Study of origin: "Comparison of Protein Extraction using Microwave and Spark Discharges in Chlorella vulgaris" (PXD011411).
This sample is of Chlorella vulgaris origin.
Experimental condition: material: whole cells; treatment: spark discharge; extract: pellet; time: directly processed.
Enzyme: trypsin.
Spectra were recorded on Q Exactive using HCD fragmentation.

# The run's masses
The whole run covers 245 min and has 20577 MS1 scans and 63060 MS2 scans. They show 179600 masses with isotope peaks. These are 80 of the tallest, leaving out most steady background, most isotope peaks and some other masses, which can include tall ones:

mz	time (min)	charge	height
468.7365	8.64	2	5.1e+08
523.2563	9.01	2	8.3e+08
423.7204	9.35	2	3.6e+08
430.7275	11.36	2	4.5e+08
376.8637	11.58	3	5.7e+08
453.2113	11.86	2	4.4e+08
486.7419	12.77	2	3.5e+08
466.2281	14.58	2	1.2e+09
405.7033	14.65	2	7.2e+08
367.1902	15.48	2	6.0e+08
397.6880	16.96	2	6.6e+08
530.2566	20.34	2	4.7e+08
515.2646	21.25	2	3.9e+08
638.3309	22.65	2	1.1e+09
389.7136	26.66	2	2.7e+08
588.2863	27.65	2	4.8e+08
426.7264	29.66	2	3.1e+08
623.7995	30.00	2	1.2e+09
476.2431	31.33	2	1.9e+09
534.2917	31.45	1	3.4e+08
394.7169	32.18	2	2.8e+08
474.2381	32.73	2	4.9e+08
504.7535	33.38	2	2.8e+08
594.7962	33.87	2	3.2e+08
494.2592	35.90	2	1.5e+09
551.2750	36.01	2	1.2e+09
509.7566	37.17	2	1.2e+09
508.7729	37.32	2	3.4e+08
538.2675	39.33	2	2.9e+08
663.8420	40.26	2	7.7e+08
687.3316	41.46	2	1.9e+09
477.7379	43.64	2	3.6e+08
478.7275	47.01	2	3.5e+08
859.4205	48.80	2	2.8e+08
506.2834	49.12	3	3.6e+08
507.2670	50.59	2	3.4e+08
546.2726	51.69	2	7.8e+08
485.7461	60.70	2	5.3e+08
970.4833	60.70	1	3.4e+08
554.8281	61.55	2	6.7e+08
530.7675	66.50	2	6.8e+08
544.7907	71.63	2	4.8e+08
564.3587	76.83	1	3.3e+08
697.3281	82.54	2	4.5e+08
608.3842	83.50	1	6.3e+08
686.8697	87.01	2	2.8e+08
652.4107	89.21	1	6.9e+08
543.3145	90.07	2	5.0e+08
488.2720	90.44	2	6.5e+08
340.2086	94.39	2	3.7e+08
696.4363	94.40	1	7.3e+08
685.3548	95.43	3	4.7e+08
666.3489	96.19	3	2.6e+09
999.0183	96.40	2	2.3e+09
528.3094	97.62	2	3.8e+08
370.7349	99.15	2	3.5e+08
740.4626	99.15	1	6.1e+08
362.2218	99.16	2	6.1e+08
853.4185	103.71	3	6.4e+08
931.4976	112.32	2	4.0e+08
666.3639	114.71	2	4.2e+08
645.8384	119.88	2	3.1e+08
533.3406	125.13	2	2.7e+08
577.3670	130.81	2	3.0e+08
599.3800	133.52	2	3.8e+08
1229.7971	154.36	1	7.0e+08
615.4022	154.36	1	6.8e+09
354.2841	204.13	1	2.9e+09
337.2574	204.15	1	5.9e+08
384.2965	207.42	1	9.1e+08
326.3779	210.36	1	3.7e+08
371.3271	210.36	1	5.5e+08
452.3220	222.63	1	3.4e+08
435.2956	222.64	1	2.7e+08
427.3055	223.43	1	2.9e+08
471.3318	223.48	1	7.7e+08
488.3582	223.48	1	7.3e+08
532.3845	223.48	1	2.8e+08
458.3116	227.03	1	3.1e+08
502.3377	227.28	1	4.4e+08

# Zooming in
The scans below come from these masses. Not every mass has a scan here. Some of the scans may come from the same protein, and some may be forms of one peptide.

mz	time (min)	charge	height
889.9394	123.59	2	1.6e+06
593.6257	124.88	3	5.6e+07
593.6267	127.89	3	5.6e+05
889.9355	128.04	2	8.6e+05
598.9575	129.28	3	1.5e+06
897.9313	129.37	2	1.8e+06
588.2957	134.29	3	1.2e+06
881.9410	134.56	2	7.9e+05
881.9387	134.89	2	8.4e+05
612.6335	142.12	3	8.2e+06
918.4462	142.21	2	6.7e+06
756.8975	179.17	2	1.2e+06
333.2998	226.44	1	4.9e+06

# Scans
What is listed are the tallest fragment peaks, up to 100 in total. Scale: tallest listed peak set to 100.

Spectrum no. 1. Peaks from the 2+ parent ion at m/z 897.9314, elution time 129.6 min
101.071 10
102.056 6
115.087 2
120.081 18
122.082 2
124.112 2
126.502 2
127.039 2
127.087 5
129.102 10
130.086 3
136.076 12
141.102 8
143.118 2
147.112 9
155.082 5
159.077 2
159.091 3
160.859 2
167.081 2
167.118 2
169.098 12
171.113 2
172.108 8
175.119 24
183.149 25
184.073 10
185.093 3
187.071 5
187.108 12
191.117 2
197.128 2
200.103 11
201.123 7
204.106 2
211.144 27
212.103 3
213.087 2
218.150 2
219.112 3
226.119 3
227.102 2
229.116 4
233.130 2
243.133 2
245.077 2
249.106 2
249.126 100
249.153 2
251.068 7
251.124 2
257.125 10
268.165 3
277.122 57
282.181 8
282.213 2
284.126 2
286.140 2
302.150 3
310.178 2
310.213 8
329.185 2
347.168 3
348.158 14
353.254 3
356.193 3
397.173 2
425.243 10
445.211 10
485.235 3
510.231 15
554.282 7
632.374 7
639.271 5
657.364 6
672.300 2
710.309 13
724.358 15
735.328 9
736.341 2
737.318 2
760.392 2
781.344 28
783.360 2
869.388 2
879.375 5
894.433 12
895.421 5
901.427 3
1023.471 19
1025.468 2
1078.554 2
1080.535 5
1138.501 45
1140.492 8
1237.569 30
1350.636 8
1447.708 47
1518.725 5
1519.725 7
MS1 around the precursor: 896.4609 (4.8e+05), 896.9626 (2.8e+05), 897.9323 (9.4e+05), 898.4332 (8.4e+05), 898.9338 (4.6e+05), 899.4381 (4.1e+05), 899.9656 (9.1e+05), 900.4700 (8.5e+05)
Matched peaks: 175.119 [y1 +R], 347.168 [y3 +GD], 510.231 [y4 +Y], 639.271 [y5 +E], 710.309 [y6 +A], 781.344 [y7 +A], 894.433 [y8 +I], 1023.471 [y9 +E], 1138.501 [y10 +D], 1237.569 [y11 +V], 1350.636 [y12 +L], 1447.708 [y13 +P], 724.358 [y13 2+], 1518.725 [y14 +A], 277.122 [b2 +M[Dioxidation]I], 348.158 [b3 +A], 445.211 [b4 +P], 657.364 [b6 +LV], 901.427 [b8 +DE], 249.126 [a2], 141.102 [internal AP-CO], 169.098 [internal AP], 183.149 [internal PL-CO], 211.144 [internal PL], 243.133 [internal EI], 245.077 [internal DE], 282.181 [internal IAP], 310.213 [internal PLV], 554.282 [internal PLVDE], 102.056 [immonium E], 136.076 [immonium Y], 1519.725 [y14 isotope]
Suggested sequence: M[Dioxidation]IAPLVDEIAAEYGDR - 85%

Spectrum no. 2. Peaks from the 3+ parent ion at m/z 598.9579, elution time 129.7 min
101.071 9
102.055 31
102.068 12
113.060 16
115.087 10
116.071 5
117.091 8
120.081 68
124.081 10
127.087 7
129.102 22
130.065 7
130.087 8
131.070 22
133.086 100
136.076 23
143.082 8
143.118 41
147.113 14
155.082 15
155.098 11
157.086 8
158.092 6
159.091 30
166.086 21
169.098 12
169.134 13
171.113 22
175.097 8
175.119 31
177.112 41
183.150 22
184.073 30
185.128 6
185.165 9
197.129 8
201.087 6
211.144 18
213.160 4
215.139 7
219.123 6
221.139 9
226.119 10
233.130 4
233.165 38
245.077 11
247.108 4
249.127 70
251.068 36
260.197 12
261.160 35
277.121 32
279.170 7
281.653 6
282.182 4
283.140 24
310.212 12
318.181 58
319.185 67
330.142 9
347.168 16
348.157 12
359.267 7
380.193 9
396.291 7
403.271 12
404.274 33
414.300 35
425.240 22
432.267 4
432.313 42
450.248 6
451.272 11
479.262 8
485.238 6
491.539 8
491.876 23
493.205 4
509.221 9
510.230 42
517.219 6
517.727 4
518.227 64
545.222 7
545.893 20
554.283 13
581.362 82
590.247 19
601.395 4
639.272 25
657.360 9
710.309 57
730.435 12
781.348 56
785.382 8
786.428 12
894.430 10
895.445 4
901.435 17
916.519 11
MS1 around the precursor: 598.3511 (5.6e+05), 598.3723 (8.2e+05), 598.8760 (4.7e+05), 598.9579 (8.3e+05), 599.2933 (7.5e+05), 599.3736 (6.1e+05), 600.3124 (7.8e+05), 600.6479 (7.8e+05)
Same neutral mass as scan 1, in a different charge state and at about the same time. Shared peaks include that scan's b8, y1, y3, y4, y5, y6, y7 and y8.
Matched peaks: 175.119 [y1 +R], 347.168 [y3 +GD], 510.230 [y4 +Y], 639.272 [y5 +E], 710.309 [y6 +A], 781.348 [y7 +A], 894.430 [y8 +I], 277.121 [b2 +M[Dioxidation]I], 348.157 [b3 +A], 657.360 [b6 +PLV], 901.435 [b8 +DE], 158.092 [y1-NH3], 493.205 [y4-NH3], 247.108 [y4-NH3 2+], 330.142 [b3-H2O], 249.127 [a2], 282.182 [internal IAP], 310.212 [internal PLV], 425.240 [internal PLVD], 554.283 [internal PLVDE], 102.055 [immonium E], 136.076 [immonium Y]
Suggested sequence: M[Dioxidation]IAPLVDEIAAEYGDR - 85%

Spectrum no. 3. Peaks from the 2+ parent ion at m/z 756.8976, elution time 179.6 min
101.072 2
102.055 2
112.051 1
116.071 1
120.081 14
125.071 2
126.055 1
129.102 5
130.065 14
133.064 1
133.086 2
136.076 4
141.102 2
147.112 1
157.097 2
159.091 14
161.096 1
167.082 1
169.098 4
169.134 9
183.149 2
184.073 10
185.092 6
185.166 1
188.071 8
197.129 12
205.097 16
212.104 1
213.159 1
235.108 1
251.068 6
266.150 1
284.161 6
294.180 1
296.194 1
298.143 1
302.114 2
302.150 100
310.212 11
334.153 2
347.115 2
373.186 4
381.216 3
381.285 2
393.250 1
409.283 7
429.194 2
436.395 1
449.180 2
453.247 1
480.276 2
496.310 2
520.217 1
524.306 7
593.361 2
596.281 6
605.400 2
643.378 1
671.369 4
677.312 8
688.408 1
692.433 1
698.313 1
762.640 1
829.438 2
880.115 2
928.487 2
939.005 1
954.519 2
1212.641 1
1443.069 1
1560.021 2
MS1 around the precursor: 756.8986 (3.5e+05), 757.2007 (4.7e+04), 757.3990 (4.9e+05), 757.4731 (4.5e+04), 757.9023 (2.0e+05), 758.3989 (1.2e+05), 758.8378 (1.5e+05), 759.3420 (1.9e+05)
Matched peaks: 205.097 [y1 +W], 302.150 [y2 +P], 373.186 [y3 +A], 185.092 [b2 +SP], 284.161 [b3 +V], 381.216 [b4 +P], 480.276 [b5 +V], 593.361 [b6 +L], 692.433 [b7 +V], 954.519 [b9 +DF], 167.082 [b2-H2O], 266.150 [b3-H2O], 157.097 [a2], 141.102 [internal AP-CO], 169.098 [internal AP], 169.134 [internal PV-CO], 185.166 [internal VL-CO], 197.129 [internal PV], 213.159 [internal VL], 294.180 [internal PVP], 296.194 [internal VPV], 310.212 [internal PVL], 334.153 [internal FW], 393.250 [internal PVPV], 409.283 [internal VPVL], 449.180 [internal DFW], 520.217 [internal DFWA], 524.306 [internal PVLVD], 605.400 [internal PVPVLV], 120.081 [immonium F], 159.091 [immonium W]
Suggested sequence: SPVPVLVDFWAPW - 99%

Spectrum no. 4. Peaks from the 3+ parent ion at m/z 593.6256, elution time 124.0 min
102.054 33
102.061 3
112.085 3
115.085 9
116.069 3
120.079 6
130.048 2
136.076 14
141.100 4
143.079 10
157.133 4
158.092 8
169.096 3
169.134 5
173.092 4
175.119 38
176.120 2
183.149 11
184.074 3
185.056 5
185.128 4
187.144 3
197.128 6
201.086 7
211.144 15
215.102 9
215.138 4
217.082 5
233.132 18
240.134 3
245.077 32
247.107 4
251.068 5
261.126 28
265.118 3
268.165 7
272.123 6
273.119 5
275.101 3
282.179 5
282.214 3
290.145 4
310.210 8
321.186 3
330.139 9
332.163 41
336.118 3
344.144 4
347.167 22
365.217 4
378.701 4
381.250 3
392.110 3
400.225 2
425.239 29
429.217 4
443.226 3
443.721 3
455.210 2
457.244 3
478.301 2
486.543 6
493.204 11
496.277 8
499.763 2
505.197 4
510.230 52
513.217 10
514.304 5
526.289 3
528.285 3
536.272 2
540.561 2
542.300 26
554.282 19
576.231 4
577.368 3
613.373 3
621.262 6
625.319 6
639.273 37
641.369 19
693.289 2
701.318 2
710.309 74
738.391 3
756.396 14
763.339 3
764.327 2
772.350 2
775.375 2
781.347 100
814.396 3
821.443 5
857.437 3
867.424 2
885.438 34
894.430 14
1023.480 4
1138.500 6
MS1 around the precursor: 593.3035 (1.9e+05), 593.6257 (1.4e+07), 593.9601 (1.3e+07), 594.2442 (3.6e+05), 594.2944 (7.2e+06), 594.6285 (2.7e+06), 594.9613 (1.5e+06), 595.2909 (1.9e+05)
Relative to scan 1, this peptide measures about 15.99 Da lighter. Shared peaks include that scan's y3, y4, y5, y6, y7, y8, y9 and y10. Shifted by that mass: that scan's b2 to 261.126, b3 to 332.163, b4 to 429.217, b6 to 641.369, b8 to 885.438.
Matched peaks: 175.119 [y1 +R], 290.145 [y2 +D], 347.167 [y3 +G], 510.230 [y4 +Y], 639.273 [y5 +E], 710.309 [y6 +A], 781.347 [y7 +A], 894.430 [y8 +I], 1023.480 [y9 +E], 1138.500 [y10 +D], 261.126 [b2 +M[Oxidation]I], 332.163 [b3 +A], 429.217 [b4 +P], 542.300 [b5 +L], 641.369 [b6 +V], 756.396 [b7 +D], 885.438 [b8 +E], 158.092 [y1-NH3], 273.119 [y2-NH3], 330.139 [y3-NH3], 493.204 [y4-NH3], 247.107 [y4-NH3 2+], 621.262 [y5-H2O], 693.289 [y6-NH3], 763.339 [y7-H2O], 764.327 [y7-NH3], 197.128 [b2-CH4SO], 268.165 [b3-CH4SO], 365.217 [b4-CH4SO], 478.301 [b5-CH4SO], 577.368 [b6-CH4SO], 738.391 [b7-H2O], 821.443 [b8-CH4SO], 867.424 [b8-H2O], 233.132 [a2], 514.304 [a5], 613.373 [a6], 157.133 [internal IA-CO], 169.096 [internal AP], 173.092 [internal AE-CO], 183.149 [internal PL-CO], 185.128 [internal IA], 201.086 [internal AE], 211.144 [internal PL], 215.102 [internal VD], 217.082 [internal DE-CO], 245.077 [internal DE], 272.123 [internal AAE], 282.179 [internal IAP], 310.210 [internal PLV], 336.118 [internal YGD], 344.144 [internal VDE], 381.250 [internal APLV], 425.239 [internal PLVD], 554.282 [internal PLVDE], 102.054 [immonium E], 112.085 [immonium R-NH3], 136.076 [immonium Y]
Suggested sequence: M[Oxidation]IAPLVDEIAAEYGDR - 99%

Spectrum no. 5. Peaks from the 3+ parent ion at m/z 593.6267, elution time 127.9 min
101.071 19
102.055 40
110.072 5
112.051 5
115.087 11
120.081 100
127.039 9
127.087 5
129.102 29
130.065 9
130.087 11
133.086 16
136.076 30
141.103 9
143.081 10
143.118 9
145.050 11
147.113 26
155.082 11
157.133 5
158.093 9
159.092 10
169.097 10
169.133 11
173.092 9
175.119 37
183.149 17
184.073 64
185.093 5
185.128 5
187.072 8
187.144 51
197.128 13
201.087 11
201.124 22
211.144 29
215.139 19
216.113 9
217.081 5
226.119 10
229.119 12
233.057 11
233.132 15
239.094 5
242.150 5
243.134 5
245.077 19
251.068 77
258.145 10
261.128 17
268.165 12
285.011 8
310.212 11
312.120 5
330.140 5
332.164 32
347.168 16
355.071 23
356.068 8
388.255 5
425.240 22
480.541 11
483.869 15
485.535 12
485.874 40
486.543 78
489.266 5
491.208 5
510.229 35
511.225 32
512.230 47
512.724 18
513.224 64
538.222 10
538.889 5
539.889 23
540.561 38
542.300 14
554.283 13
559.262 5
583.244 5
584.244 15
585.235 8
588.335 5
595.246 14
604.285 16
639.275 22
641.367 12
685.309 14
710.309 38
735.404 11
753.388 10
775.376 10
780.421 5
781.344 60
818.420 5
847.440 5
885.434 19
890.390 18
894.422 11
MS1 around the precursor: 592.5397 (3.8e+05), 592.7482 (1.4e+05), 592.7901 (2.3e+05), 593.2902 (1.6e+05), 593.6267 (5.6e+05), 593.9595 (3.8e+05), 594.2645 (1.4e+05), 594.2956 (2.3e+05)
The same precursor as scan 4, but 4 min later. The peaks in common include that scan's b8, y1, y3, y4, y5, y6, y7 and y8.
Matched peaks: 175.119 [y1 +R], 347.168 [y3 +GD], 510.229 [y4 +Y], 639.275 [y5 +E], 710.309 [y6 +A], 781.344 [y7 +A], 894.422 [y8 +I], 261.128 [b2 +M[Oxidation]I], 332.164 [b3 +A], 542.300 [b5 +PL], 641.367 [b6 +V], 885.434 [b8 +DE], 158.093 [y1-NH3], 330.140 [y3-NH3], 197.128 [b2-CH4SO], 268.165 [b3-CH4SO], 233.132 [a2], 310.212 [internal PLV], 425.240 [internal PLVD], 554.283 [internal PLVDE], 102.055 [immonium E], 136.076 [immonium Y]
Suggested sequence: M[Oxidation]IAPLVDEIAAEYGDR - 99%

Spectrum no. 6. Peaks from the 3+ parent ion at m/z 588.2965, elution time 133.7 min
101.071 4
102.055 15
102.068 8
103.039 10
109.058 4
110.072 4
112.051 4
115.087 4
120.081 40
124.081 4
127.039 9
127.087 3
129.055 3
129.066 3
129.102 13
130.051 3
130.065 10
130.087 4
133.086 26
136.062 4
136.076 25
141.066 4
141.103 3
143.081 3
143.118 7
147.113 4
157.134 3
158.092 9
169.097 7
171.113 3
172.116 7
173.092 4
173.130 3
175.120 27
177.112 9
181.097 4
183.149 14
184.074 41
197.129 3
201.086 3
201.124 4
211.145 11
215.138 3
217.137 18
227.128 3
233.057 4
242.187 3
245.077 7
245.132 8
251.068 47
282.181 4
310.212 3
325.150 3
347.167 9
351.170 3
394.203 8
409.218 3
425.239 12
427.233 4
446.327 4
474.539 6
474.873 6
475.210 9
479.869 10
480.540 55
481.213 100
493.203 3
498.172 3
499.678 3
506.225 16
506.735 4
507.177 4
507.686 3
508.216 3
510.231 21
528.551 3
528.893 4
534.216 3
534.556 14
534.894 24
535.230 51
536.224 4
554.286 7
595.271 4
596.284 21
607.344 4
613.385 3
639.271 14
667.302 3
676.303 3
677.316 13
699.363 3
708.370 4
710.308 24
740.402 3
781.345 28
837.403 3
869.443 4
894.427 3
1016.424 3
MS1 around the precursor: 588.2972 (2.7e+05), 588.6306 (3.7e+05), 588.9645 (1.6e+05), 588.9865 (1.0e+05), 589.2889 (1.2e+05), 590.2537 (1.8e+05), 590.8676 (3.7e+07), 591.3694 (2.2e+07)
Compared with scan 4, the neutral mass is about 15.99 Da lighter. The peaks in common include scan 4's y1, y3, y4, y5, y6, y7 and y8. Shifted by that mass: scan 4's b2 to 245.132, b7 to 740.402, b8 to 869.443.
Matched peaks: 175.120 [y1 +R], 347.167 [y3 +GD], 510.231 [y4 +Y], 639.271 [y5 +E], 710.308 [y6 +A], 781.345 [y7 +A], 894.427 [y8 +I], 245.132 [b2 +MI], 740.402 [b7], 869.443 [b8 +E], 158.092 [y1-NH3], 493.203 [y4-NH3], 217.137 [a2], 102.055 [immonium E], 136.076 [immonium Y]
Suggested sequence: MIAPLVDEIAAEYGDR - 99%

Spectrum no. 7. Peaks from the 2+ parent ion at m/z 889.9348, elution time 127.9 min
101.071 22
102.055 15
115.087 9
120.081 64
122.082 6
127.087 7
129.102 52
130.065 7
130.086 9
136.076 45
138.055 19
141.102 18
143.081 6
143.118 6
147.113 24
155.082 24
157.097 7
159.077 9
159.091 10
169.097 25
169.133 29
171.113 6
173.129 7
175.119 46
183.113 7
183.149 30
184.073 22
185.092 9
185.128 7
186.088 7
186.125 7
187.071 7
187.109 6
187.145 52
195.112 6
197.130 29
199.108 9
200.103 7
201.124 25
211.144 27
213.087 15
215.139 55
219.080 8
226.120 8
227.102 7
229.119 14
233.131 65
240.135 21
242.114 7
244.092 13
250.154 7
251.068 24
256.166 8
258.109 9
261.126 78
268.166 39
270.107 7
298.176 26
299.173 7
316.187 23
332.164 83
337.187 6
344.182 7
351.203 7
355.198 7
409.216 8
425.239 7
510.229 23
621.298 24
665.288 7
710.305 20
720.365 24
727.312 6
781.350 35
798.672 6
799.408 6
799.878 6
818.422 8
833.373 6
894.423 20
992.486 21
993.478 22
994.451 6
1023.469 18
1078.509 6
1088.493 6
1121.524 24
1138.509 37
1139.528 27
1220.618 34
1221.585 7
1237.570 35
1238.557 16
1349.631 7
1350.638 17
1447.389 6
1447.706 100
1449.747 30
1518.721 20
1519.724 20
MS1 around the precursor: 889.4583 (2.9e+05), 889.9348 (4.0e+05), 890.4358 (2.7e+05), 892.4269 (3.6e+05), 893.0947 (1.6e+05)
Same neutral mass as scan 4, at another charge, but 4 min later. Shared peaks include that scan's b3, y1, y4, y6, y7, y8, y9 and y10.
Matched peaks: 175.119 [y1 +R], 510.229 [y4 +YGD], 710.305 [y6 +AE], 781.350 [y7 +A], 894.423 [y8 +I], 1023.469 [y9 +E], 1138.509 [y10 +D], 1237.570 [y11 +V], 1350.638 [y12 +L], 1447.706 [y13 +P], 1518.721 [y14 +A], 261.126 [b2 +M[Oxidation]I], 332.164 [b3 +A], 197.130 [b2-CH4SO], 268.166 [b3-CH4SO], 233.131 [a2], 256.166 [internal IAA], 425.239 [internal PLVD], 102.055 [immonium E], 136.076 [immonium Y], 1519.724 [y14 isotope]
Suggested sequence: M[Oxidation]IAPLVDEIAAEYGDR - 99%

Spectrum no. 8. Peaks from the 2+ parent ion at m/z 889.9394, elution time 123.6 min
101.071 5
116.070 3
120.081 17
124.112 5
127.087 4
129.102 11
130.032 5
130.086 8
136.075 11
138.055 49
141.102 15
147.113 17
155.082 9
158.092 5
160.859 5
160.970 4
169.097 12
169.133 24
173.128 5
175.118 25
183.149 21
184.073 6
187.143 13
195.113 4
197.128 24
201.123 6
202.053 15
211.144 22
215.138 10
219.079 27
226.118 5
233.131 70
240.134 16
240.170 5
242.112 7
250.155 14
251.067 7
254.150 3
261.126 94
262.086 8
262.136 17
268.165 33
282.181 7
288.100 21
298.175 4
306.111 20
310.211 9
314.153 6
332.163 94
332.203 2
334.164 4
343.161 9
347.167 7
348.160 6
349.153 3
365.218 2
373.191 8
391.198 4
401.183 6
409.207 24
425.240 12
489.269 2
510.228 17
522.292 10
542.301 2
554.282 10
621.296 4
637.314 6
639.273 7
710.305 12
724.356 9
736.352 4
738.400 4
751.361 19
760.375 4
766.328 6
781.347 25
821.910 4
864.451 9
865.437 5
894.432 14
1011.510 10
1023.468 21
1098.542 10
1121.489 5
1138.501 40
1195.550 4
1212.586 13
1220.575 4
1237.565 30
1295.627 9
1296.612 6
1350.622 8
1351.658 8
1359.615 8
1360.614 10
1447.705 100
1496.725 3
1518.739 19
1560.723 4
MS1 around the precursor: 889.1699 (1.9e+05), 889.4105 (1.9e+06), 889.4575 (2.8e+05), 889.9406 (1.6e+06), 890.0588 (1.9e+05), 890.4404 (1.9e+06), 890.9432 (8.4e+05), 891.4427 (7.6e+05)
The same neutral mass as scan 5, at another charge, but 4 min earlier. Recurring here: that scan's b5, y1, y3, y4, y5, y6, y7 and y8.
Matched peaks: 175.118 [y1 +R], 347.167 [y3 +GD], 510.228 [y4 +Y], 639.273 [y5 +E], 710.305 [y6 +A], 781.347 [y7 +A], 894.432 [y8 +I], 1023.468 [y9 +E], 1138.501 [y10 +D], 1237.565 [y11 +V], 1447.705 [y13 +PL], 724.356 [y13 2+], 1518.739 [y14 +A], 261.126 [b2 +M[Oxidation]I], 332.163 [b3 +A], 542.301 [b5 +PL], 158.092 [y1-NH3], 751.361 [y14-NH3 2+], 197.128 [b2-CH4SO], 268.165 [b3-CH4SO], 314.153 [b3-H2O], 365.218 [b4-CH4SO], 233.131 [a2], 141.102 [internal AP-CO], 169.097 [internal AP], 183.149 [internal PL-CO], 211.144 [internal PL], 282.181 [internal IAP], 310.211 [internal PLV], 425.240 [internal PLVD], 554.282 [internal PLVDE], 136.075 [immonium Y]
Suggested sequence: M[Oxidation]IAPLVDEIAAEYGDR - 90%
Likely also present: AM[Oxidation]SIM[Oxidation]NSFINDIFDK, 2+, precursor 889.41. Ions: 147.113 [y1], 219.079 [b2], 306.111 [b3], 409.207 [y3], 522.292 [y4], 637.314 [y5], 1011.510 [y8], 1098.542 [y9], 1212.586 [y10], 1359.615 [y11]

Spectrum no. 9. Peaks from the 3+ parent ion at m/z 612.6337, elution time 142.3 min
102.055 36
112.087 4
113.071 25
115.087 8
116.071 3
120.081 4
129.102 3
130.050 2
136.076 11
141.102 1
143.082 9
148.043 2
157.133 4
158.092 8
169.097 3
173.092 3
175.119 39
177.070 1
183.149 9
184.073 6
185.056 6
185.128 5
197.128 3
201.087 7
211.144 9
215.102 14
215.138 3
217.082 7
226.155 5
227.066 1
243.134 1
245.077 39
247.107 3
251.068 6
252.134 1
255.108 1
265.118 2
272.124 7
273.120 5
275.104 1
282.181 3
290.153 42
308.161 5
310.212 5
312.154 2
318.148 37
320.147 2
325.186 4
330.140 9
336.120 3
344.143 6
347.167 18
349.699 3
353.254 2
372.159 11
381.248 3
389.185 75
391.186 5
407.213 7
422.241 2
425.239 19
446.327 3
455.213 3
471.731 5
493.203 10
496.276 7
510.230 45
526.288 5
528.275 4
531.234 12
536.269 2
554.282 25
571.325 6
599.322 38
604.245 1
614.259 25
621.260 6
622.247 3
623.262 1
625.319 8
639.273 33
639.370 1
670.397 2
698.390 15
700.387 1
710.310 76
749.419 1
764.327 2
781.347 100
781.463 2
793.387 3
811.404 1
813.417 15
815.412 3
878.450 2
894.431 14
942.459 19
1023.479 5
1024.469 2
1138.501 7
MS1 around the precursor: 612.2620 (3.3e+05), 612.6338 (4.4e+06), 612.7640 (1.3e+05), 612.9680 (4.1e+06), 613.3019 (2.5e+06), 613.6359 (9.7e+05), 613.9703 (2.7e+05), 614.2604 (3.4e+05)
Compared with scan 8, the neutral mass is about 57.02 Da heavier. Recurring here: scan 8's y3, y4, y5, y6, y7, y8, y9 and y10. Shifted by that mass: scan 8's b2 to 318.148, b3 to 389.185, b5 to 599.322.
Matched peaks: 175.119 [y1 +R], 347.167 [y3 +GD], 510.230 [y4 +Y], 639.273 [y5 +E], 710.310 [y6 +A], 781.347 [y7 +A], 894.431 [y8 +I], 1023.479 [y9 +E], 1138.501 [y10 +D], 318.148 [b2 +[Carbamidomethyl]-M[Oxidation]I], 389.185 [b3 +A], 599.322 [b5 +PL], 698.390 [b6 +V], 813.417 [b7 +D], 942.459 [b8 +E], 158.092 [y1-NH3], 273.120 [y2-NH3], 330.140 [y3-NH3], 493.203 [y4-NH3], 247.107 [y4-NH3 2+], 621.260 [y5-H2O], 622.247 [y5-NH3], 764.327 [y7-NH3], 325.186 [b3-CH4SO], 422.241 [b4-CH4SO], 749.419 [b7-CH4SO], 177.070 [a1], 290.153 [a2], 571.325 [a5], 670.397 [a6], 115.087 [internal AA-CO], 141.102 [internal AP-CO], 143.082 [internal AA], 157.133 [internal IA-CO], 169.097 [internal AP], 173.092 [internal AE-CO], 183.149 [internal PL-CO], 185.128 [internal IA], 201.087 [internal AE], 211.144 [internal PL], 215.102 [internal VD], 215.138 [internal EI-CO], 217.082 [internal DE-CO], 227.066 [internal DE-H2O], 243.134 [internal EI], 245.077 [internal DE], 272.124 [internal AAE], 282.181 [internal IAP], 310.212 [internal PLV], 336.120 [internal YGD], 344.143 [internal VDE], 381.248 [internal APLV], 425.239 [internal PLVD], 554.282 [internal PLVDE], 102.055 [immonium E], 112.087 [immonium R-NH3], 136.076 [immonium Y]
Suggested sequence: [Carbamidomethyl]-M[Oxidation]IAPLVDEIAAEYGDR - 65%

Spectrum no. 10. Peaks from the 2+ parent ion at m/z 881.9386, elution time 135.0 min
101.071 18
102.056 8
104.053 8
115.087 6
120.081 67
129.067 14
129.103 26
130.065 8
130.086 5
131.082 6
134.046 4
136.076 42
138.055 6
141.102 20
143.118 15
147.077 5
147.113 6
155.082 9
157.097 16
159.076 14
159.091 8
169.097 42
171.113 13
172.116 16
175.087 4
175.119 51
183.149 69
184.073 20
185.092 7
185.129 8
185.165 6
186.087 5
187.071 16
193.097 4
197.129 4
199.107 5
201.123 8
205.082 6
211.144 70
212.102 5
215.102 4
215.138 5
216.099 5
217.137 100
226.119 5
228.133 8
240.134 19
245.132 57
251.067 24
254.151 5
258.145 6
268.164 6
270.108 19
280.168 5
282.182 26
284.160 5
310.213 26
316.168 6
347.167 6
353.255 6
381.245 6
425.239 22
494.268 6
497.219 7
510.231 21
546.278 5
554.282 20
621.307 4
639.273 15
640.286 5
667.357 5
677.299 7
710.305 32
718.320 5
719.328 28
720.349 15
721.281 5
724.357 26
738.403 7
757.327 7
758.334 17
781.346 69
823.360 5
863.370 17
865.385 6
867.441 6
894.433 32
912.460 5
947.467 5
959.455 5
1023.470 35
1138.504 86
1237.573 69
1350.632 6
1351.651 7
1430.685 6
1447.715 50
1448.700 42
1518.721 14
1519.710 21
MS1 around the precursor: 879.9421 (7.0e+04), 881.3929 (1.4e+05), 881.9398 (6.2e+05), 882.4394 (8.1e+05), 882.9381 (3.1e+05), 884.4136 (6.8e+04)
Same neutral mass as scan 6, in a different charge state. The peaks in common include scan 6's b2, y1, y3, y4, y5, y6, y7 and y8.
Matched peaks: 175.119 [y1 +R], 347.167 [y3 +GD], 510.231 [y4 +Y], 639.273 [y5 +E], 710.305 [y6 +A], 781.346 [y7 +A], 894.433 [y8 +I], 1023.470 [y9 +E], 1138.504 [y10 +D], 1237.573 [y11 +V], 1447.715 [y13 +PL], 724.357 [y13 2+], 1518.721 [y14 +A], 245.132 [b2 +MI], 316.168 [b3 +A], 1430.685 [y13-NH3], 217.137 [a2], 141.102 [internal AP-CO], 169.097 [internal AP], 183.149 [internal PL-CO], 185.129 [internal IA], 211.144 [internal PL], 215.102 [internal VD], 282.182 [internal IAP], 310.213 [internal PLV], 425.239 [internal PLVD], 554.282 [internal PLVDE], 102.056 [immonium E], 104.053 [immonium M], 136.076 [immonium Y]
Suggested sequence: MIAPLVDEIAAEYGDR - 99%

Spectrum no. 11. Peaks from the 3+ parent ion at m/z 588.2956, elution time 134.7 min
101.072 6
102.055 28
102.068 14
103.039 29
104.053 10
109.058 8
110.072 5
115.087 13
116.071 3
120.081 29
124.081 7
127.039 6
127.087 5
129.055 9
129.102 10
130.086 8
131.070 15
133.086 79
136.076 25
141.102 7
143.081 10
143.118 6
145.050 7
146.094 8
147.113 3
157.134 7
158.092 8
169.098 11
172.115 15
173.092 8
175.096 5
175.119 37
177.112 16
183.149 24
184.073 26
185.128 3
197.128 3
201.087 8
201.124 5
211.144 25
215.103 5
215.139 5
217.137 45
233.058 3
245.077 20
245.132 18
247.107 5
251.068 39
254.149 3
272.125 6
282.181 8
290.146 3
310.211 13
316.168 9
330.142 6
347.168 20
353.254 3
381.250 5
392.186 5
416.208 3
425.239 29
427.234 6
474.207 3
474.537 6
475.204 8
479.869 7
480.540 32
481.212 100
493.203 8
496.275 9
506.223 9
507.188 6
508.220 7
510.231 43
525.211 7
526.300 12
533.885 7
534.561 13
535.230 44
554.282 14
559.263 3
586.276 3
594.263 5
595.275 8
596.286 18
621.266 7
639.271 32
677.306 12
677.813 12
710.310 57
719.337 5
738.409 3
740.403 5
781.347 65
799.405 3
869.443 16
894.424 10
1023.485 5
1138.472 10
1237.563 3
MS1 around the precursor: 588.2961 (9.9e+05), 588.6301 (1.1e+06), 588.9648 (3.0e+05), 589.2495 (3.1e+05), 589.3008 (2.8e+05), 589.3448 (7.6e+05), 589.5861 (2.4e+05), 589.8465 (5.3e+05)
The same neutral mass as scan 10, at another charge and at about the same time. The peaks in common include that scan's y3, y4, y5, y6, y7, y8, y9 and y11.
Matched peaks: 175.119 [y1 +R], 290.146 [y2 +D], 347.168 [y3 +G], 510.231 [y4 +Y], 639.271 [y5 +E], 710.310 [y6 +A], 781.347 [y7 +A], 894.424 [y8 +I], 1023.485 [y9 +E], 1237.563 [y11 +VD], 245.132 [b2 +MI], 316.168 [b3 +A], 526.300 [b5 +PL], 740.403 [b7 +VD], 869.443 [b8 +E], 158.092 [y1-NH3], 330.142 [y3-NH3], 493.203 [y4-NH3], 247.107 [y4-NH3 2+], 621.266 [y5-H2O], 217.137 [a2], 272.125 [internal AAE], 282.181 [internal IAP], 310.211 [internal PLV], 381.250 [internal APLV], 425.239 [internal PLVD], 554.282 [internal PLVDE], 102.055 [immonium E], 104.053 [immonium M], 136.076 [immonium Y]
Suggested sequence: MIAPLVDEIAAEYGDR - 99%

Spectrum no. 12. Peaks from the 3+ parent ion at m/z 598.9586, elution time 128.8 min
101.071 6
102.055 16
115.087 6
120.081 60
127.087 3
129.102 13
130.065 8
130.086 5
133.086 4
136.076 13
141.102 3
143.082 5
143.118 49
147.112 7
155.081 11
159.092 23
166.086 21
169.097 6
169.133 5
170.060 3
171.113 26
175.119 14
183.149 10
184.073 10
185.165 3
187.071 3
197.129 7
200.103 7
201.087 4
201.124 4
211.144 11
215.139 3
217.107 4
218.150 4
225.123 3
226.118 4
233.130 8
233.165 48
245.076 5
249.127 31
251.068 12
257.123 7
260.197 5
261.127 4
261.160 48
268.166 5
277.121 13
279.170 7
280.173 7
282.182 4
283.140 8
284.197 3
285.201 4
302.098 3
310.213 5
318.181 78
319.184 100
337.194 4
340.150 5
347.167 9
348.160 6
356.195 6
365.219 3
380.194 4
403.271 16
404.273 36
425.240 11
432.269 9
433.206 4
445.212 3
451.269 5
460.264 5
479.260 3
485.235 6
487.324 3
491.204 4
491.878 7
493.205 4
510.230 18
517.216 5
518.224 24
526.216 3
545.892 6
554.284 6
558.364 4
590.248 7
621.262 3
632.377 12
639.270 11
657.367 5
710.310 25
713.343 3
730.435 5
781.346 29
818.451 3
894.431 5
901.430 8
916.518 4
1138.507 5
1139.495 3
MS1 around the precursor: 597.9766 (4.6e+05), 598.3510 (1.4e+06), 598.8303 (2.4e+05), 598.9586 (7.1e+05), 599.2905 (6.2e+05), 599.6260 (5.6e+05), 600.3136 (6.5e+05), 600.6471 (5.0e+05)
The same precursor as scan 2. Recurring here: scan 2's b8, y1, y3, y4, y5, y6, y7 and y8.
Matched peaks: 175.119 [y1 +R], 347.167 [y3 +GD], 510.230 [y4 +Y], 639.270 [y5 +E], 710.310 [y6 +A], 781.346 [y7 +A], 894.431 [y8 +I], 1138.507 [y10 +DE], 277.121 [b2 +M[Dioxidation]I], 348.160 [b3 +A], 445.212 [b4 +P], 657.367 [b6 +LV], 901.430 [b8 +DE], 493.205 [y4-NH3], 621.262 [y5-H2O], 249.127 [a2], 102.055 [immonium E], 136.076 [immonium Y]
Suggested sequence: M[Dioxidation]IAPLVDEIAAEYGDR - 80%

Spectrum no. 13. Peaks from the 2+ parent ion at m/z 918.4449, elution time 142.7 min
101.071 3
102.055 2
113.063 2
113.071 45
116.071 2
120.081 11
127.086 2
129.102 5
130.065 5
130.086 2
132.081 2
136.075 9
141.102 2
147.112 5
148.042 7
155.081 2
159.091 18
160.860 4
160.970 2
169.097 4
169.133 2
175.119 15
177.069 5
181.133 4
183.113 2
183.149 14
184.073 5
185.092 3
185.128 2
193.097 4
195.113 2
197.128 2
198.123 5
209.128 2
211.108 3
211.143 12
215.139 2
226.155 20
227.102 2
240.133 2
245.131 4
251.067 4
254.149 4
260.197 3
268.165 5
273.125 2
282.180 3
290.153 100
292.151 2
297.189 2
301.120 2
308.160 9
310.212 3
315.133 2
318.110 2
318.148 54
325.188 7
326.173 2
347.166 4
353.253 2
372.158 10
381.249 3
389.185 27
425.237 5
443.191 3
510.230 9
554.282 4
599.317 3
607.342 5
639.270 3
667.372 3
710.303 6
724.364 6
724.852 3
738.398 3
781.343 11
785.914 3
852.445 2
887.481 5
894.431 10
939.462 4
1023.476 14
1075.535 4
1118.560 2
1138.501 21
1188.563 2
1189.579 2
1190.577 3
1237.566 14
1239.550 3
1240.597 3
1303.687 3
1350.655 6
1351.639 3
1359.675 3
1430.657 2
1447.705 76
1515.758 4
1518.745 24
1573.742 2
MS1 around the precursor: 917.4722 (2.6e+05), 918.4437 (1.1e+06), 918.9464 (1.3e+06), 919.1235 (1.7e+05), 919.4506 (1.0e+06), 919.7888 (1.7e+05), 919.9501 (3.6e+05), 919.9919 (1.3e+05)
Relative to scan 8, the neutral mass is about 57.01 Da heavier. The peaks in common include that scan's y7, y8, y9, y10, y11, y13, y13 2+ and y14. Shifted by that mass: that scan's b5 to 599.317.
Matched peaks: 175.119 [y1 +R], 347.166 [y3 +GD], 510.230 [y4 +Y], 639.270 [y5 +E], 710.303 [y6 +A], 781.343 [y7 +A], 894.431 [y8 +I], 1023.476 [y9 +E], 1138.501 [y10 +D], 1237.566 [y11 +V], 1350.655 [y12 +L], 1447.705 [y13 +P], 724.364 [y13 2+], 1518.745 [y14 +A], 318.148 [b2 +[Carbamidomethyl]-M[Oxidation]I], 389.185 [b3 +A], 599.317 [b5 +PL], 254.149 [b2-CH4SO], 325.188 [b3-CH4SO], 177.069 [a1], 290.153 [a2], 141.102 [internal AP-CO], 169.097 [internal AP], 183.149 [internal PL-CO], 185.128 [internal IA], 211.143 [internal PL], 282.180 [internal IAP], 310.212 [internal PLV], 381.249 [internal APLV], 425.237 [internal PLVD], 554.282 [internal PLVDE], 102.055 [immonium E], 136.075 [immonium Y]
Suggested sequence: [Carbamidomethyl]-M[Oxidation]IAPLVDEIAAEYGDR - 70%

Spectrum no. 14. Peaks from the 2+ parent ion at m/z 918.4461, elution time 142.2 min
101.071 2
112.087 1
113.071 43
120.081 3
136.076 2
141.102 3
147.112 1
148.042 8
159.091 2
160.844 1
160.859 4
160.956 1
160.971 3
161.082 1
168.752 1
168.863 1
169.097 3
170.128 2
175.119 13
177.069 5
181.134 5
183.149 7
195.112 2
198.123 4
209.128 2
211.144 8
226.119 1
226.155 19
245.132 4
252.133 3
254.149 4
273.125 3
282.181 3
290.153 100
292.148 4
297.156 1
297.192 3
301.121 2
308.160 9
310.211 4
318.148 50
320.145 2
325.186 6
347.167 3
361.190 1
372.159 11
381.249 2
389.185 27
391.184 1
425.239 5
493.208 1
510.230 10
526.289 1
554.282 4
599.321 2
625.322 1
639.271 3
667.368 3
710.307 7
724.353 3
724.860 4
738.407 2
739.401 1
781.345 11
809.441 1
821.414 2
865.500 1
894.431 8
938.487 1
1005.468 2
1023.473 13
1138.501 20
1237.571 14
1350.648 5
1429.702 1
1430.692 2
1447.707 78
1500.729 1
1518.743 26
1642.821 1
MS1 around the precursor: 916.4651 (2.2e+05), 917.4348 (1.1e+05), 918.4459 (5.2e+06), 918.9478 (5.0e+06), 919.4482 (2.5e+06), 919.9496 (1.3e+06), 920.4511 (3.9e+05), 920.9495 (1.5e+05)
Compared with scan 8, this peptide measures about 57.01 Da heavier. Recurring here: that scan's y7, y8, y9, y10, y11, y13, y13 2+ and y14. Shifted by that mass: that scan's b2 to 318.148, b3 to 389.185, b5 to 599.321.
Matched peaks: 175.119 [y1 +R], 347.167 [y3 +GD], 510.230 [y4 +Y], 639.271 [y5 +E], 710.307 [y6 +A], 781.345 [y7 +A], 894.431 [y8 +I], 1023.473 [y9 +E], 1138.501 [y10 +D], 1237.571 [y11 +V], 1350.648 [y12 +L], 1447.707 [y13 +P], 724.353 [y13 2+], 1518.743 [y14 +A], 318.148 [b2 +[Carbamidomethyl]-M[Oxidation]I], 389.185 [b3 +A], 599.321 [b5 +PL], 493.208 [y4-NH3], 1005.468 [y9-H2O], 1429.702 [y13-H2O], 1500.729 [y14-H2O], 254.149 [b2-CH4SO], 325.186 [b3-CH4SO], 177.069 [a1], 290.153 [a2], 361.190 [a3], 141.102 [internal AP-CO], 169.097 [internal AP], 183.149 [internal PL-CO], 211.144 [internal PL], 282.181 [internal IAP], 310.211 [internal PLV], 381.249 [internal APLV], 425.239 [internal PLVD], 554.282 [internal PLVDE], 667.368 [internal PLVDEI], 112.087 [immonium R-NH3], 136.076 [immonium Y], 724.860 [y13 2+ isotope]
Suggested sequence: [Carbamidomethyl]-M[Oxidation]IAPLVDEIAAEYGDR - 60%

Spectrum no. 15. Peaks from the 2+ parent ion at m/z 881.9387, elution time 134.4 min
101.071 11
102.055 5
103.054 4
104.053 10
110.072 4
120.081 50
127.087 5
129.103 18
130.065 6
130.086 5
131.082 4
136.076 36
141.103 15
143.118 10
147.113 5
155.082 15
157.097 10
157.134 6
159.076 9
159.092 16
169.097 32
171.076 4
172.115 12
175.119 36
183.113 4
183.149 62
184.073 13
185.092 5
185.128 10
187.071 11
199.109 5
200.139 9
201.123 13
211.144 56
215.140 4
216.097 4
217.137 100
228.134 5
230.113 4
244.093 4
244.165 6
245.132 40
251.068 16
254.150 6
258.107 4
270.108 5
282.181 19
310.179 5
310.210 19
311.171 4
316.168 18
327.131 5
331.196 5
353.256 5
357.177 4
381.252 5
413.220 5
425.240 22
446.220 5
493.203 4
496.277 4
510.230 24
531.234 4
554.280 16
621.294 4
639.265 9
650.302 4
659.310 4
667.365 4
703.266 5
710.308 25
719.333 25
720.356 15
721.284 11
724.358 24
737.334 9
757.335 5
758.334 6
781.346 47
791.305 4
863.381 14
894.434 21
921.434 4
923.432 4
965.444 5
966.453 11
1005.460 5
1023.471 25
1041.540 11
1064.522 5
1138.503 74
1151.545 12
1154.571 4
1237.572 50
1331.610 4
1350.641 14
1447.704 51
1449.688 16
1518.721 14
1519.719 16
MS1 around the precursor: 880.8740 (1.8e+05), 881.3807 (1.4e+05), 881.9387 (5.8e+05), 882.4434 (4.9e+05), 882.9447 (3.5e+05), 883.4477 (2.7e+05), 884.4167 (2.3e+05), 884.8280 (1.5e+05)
The same precursor as scan 10. Shared peaks include that scan's y7, y8, y9, y10, y11, y13, y13 2+ and y14.
Matched peaks: 175.119 [y1 +R], 510.230 [y4 +YGD], 639.265 [y5 +E], 710.308 [y6 +A], 781.346 [y7 +A], 894.434 [y8 +I], 1023.471 [y9 +E], 1138.503 [y10 +D], 1237.572 [y11 +V], 1350.641 [y12 +L], 1447.704 [y13 +P], 724.358 [y13 2+], 1518.721 [y14 +A], 245.132 [b2 +MI], 316.168 [b3 +A], 413.220 [b4 +P], 493.203 [y4-NH3], 1005.460 [y9-H2O], 217.137 [a2], 141.103 [internal AP-CO], 157.134 [internal IA-CO], 169.097 [internal AP], 183.149 [internal PL-CO], 185.128 [internal IA], 211.144 [internal PL], 282.181 [internal IAP], 310.210 [internal PLV], 425.240 [internal PLVD], 554.280 [internal PLVDE], 667.365 [internal PLVDEI], 102.055 [immonium E], 104.053 [immonium M], 136.076 [immonium Y], 1519.719 [y14 isotope]
Suggested sequence: MIAPLVDEIAAEYGDR - 99%

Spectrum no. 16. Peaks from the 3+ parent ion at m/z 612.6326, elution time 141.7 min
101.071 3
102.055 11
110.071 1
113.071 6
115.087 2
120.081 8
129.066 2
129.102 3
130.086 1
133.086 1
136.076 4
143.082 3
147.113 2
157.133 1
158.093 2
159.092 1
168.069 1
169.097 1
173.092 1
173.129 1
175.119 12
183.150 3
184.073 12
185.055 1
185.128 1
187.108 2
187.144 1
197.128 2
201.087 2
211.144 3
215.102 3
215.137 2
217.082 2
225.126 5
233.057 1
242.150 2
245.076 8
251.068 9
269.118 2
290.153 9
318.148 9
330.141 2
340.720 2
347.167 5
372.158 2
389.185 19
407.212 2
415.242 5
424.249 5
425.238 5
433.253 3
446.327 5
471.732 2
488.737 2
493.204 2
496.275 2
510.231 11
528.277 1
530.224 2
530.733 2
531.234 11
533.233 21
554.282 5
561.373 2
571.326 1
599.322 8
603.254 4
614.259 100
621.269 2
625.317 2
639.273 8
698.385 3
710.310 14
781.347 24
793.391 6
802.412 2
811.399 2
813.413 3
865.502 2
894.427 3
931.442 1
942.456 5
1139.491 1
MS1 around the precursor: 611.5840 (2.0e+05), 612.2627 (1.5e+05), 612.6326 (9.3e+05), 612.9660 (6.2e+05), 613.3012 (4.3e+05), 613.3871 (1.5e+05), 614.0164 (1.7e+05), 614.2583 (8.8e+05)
Relative to scan 8, the neutral mass is about 57.01 Da heavier. Recurring here: that scan's y1, y3, y4, y5, y6, y7 and y8. Moved by the same mass: scan 8's b3 to 389.185, b5 to 599.322.
Matched peaks: 175.119 [y1 +R], 347.167 [y3 +GD], 510.231 [y4 +Y], 639.273 [y5 +E], 710.310 [y6 +A], 781.347 [y7 +A], 894.427 [y8 +I], 318.148 [b2 +[Carbamidomethyl]-M[Oxidation]I], 389.185 [b3 +A], 599.322 [b5 +PL], 698.385 [b6 +V], 813.413 [b7 +D], 942.456 [b8 +E], 158.093 [y1-NH3], 330.141 [y3-NH3], 493.204 [y4-NH3], 290.153 [a2], 571.326 [a5], 425.238 [internal PLVD], 554.282 [internal PLVDE], 102.055 [immonium E], 136.076 [immonium Y]
Suggested sequence: [Carbamidomethyl]-M[Oxidation]IAPLVDEIAAEYGDR - 70%

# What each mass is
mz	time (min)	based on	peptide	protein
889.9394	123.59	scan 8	M[Oxidation]IAPLVDEIAAEYGDR	Thioredoxin domain-containing protein (A0A9D4TS18)
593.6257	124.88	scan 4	M[Oxidation]IAPLVDEIAAEYGDR	Thioredoxin domain-containing protein (A0A9D4TS18)
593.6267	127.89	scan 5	M[Oxidation]IAPLVDEIAAEYGDR	Thioredoxin domain-containing protein (A0A9D4TS18)
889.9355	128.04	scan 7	M[Oxidation]IAPLVDEIAAEYGDR	Thioredoxin domain-containing protein (A0A9D4TS18)
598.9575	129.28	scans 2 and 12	M[Dioxidation]IAPLVDEIAAEYGDR	Thioredoxin domain-containing protein (A0A9D4TS18)
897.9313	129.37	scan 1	M[Dioxidation]IAPLVDEIAAEYGDR	Thioredoxin domain-containing protein (A0A9D4TS18)
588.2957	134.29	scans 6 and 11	MIAPLVDEIAAEYGDR	Thioredoxin domain-containing protein (A0A9D4TS18)
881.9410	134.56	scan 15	MIAPLVDEIAAEYGDR	Thioredoxin domain-containing protein (A0A9D4TS18)
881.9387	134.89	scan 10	MIAPLVDEIAAEYGDR	Thioredoxin domain-containing protein (A0A9D4TS18)
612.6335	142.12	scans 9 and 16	[Carbamidomethyl]-M[Oxidation]IAPLVDEIAAEYGDR (uncertain)	Thioredoxin domain-containing protein (A0A9D4TS18), if the peptide is right
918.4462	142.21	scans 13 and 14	[Carbamidomethyl]-M[Oxidation]IAPLVDEIAAEYGDR (uncertain)	Thioredoxin domain-containing protein (A0A9D4TS18), if the peptide is right
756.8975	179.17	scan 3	SPVPVLVDFWAPW	Thioredoxin domain-containing protein (A0A9D4TS18)
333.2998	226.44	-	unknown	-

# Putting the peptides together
- Scans 1, 2, 3, 4, 5, 6, 7, 8, 10, 11 and 15: 2 peptides of Thioredoxin domain-containing protein (D9Q98_004312, A0A9D4TS18). These scans cover residues 75-87 and 93-108 of its 164 residues. Scans 9, 12, 13, 14 and 16 may belong here too.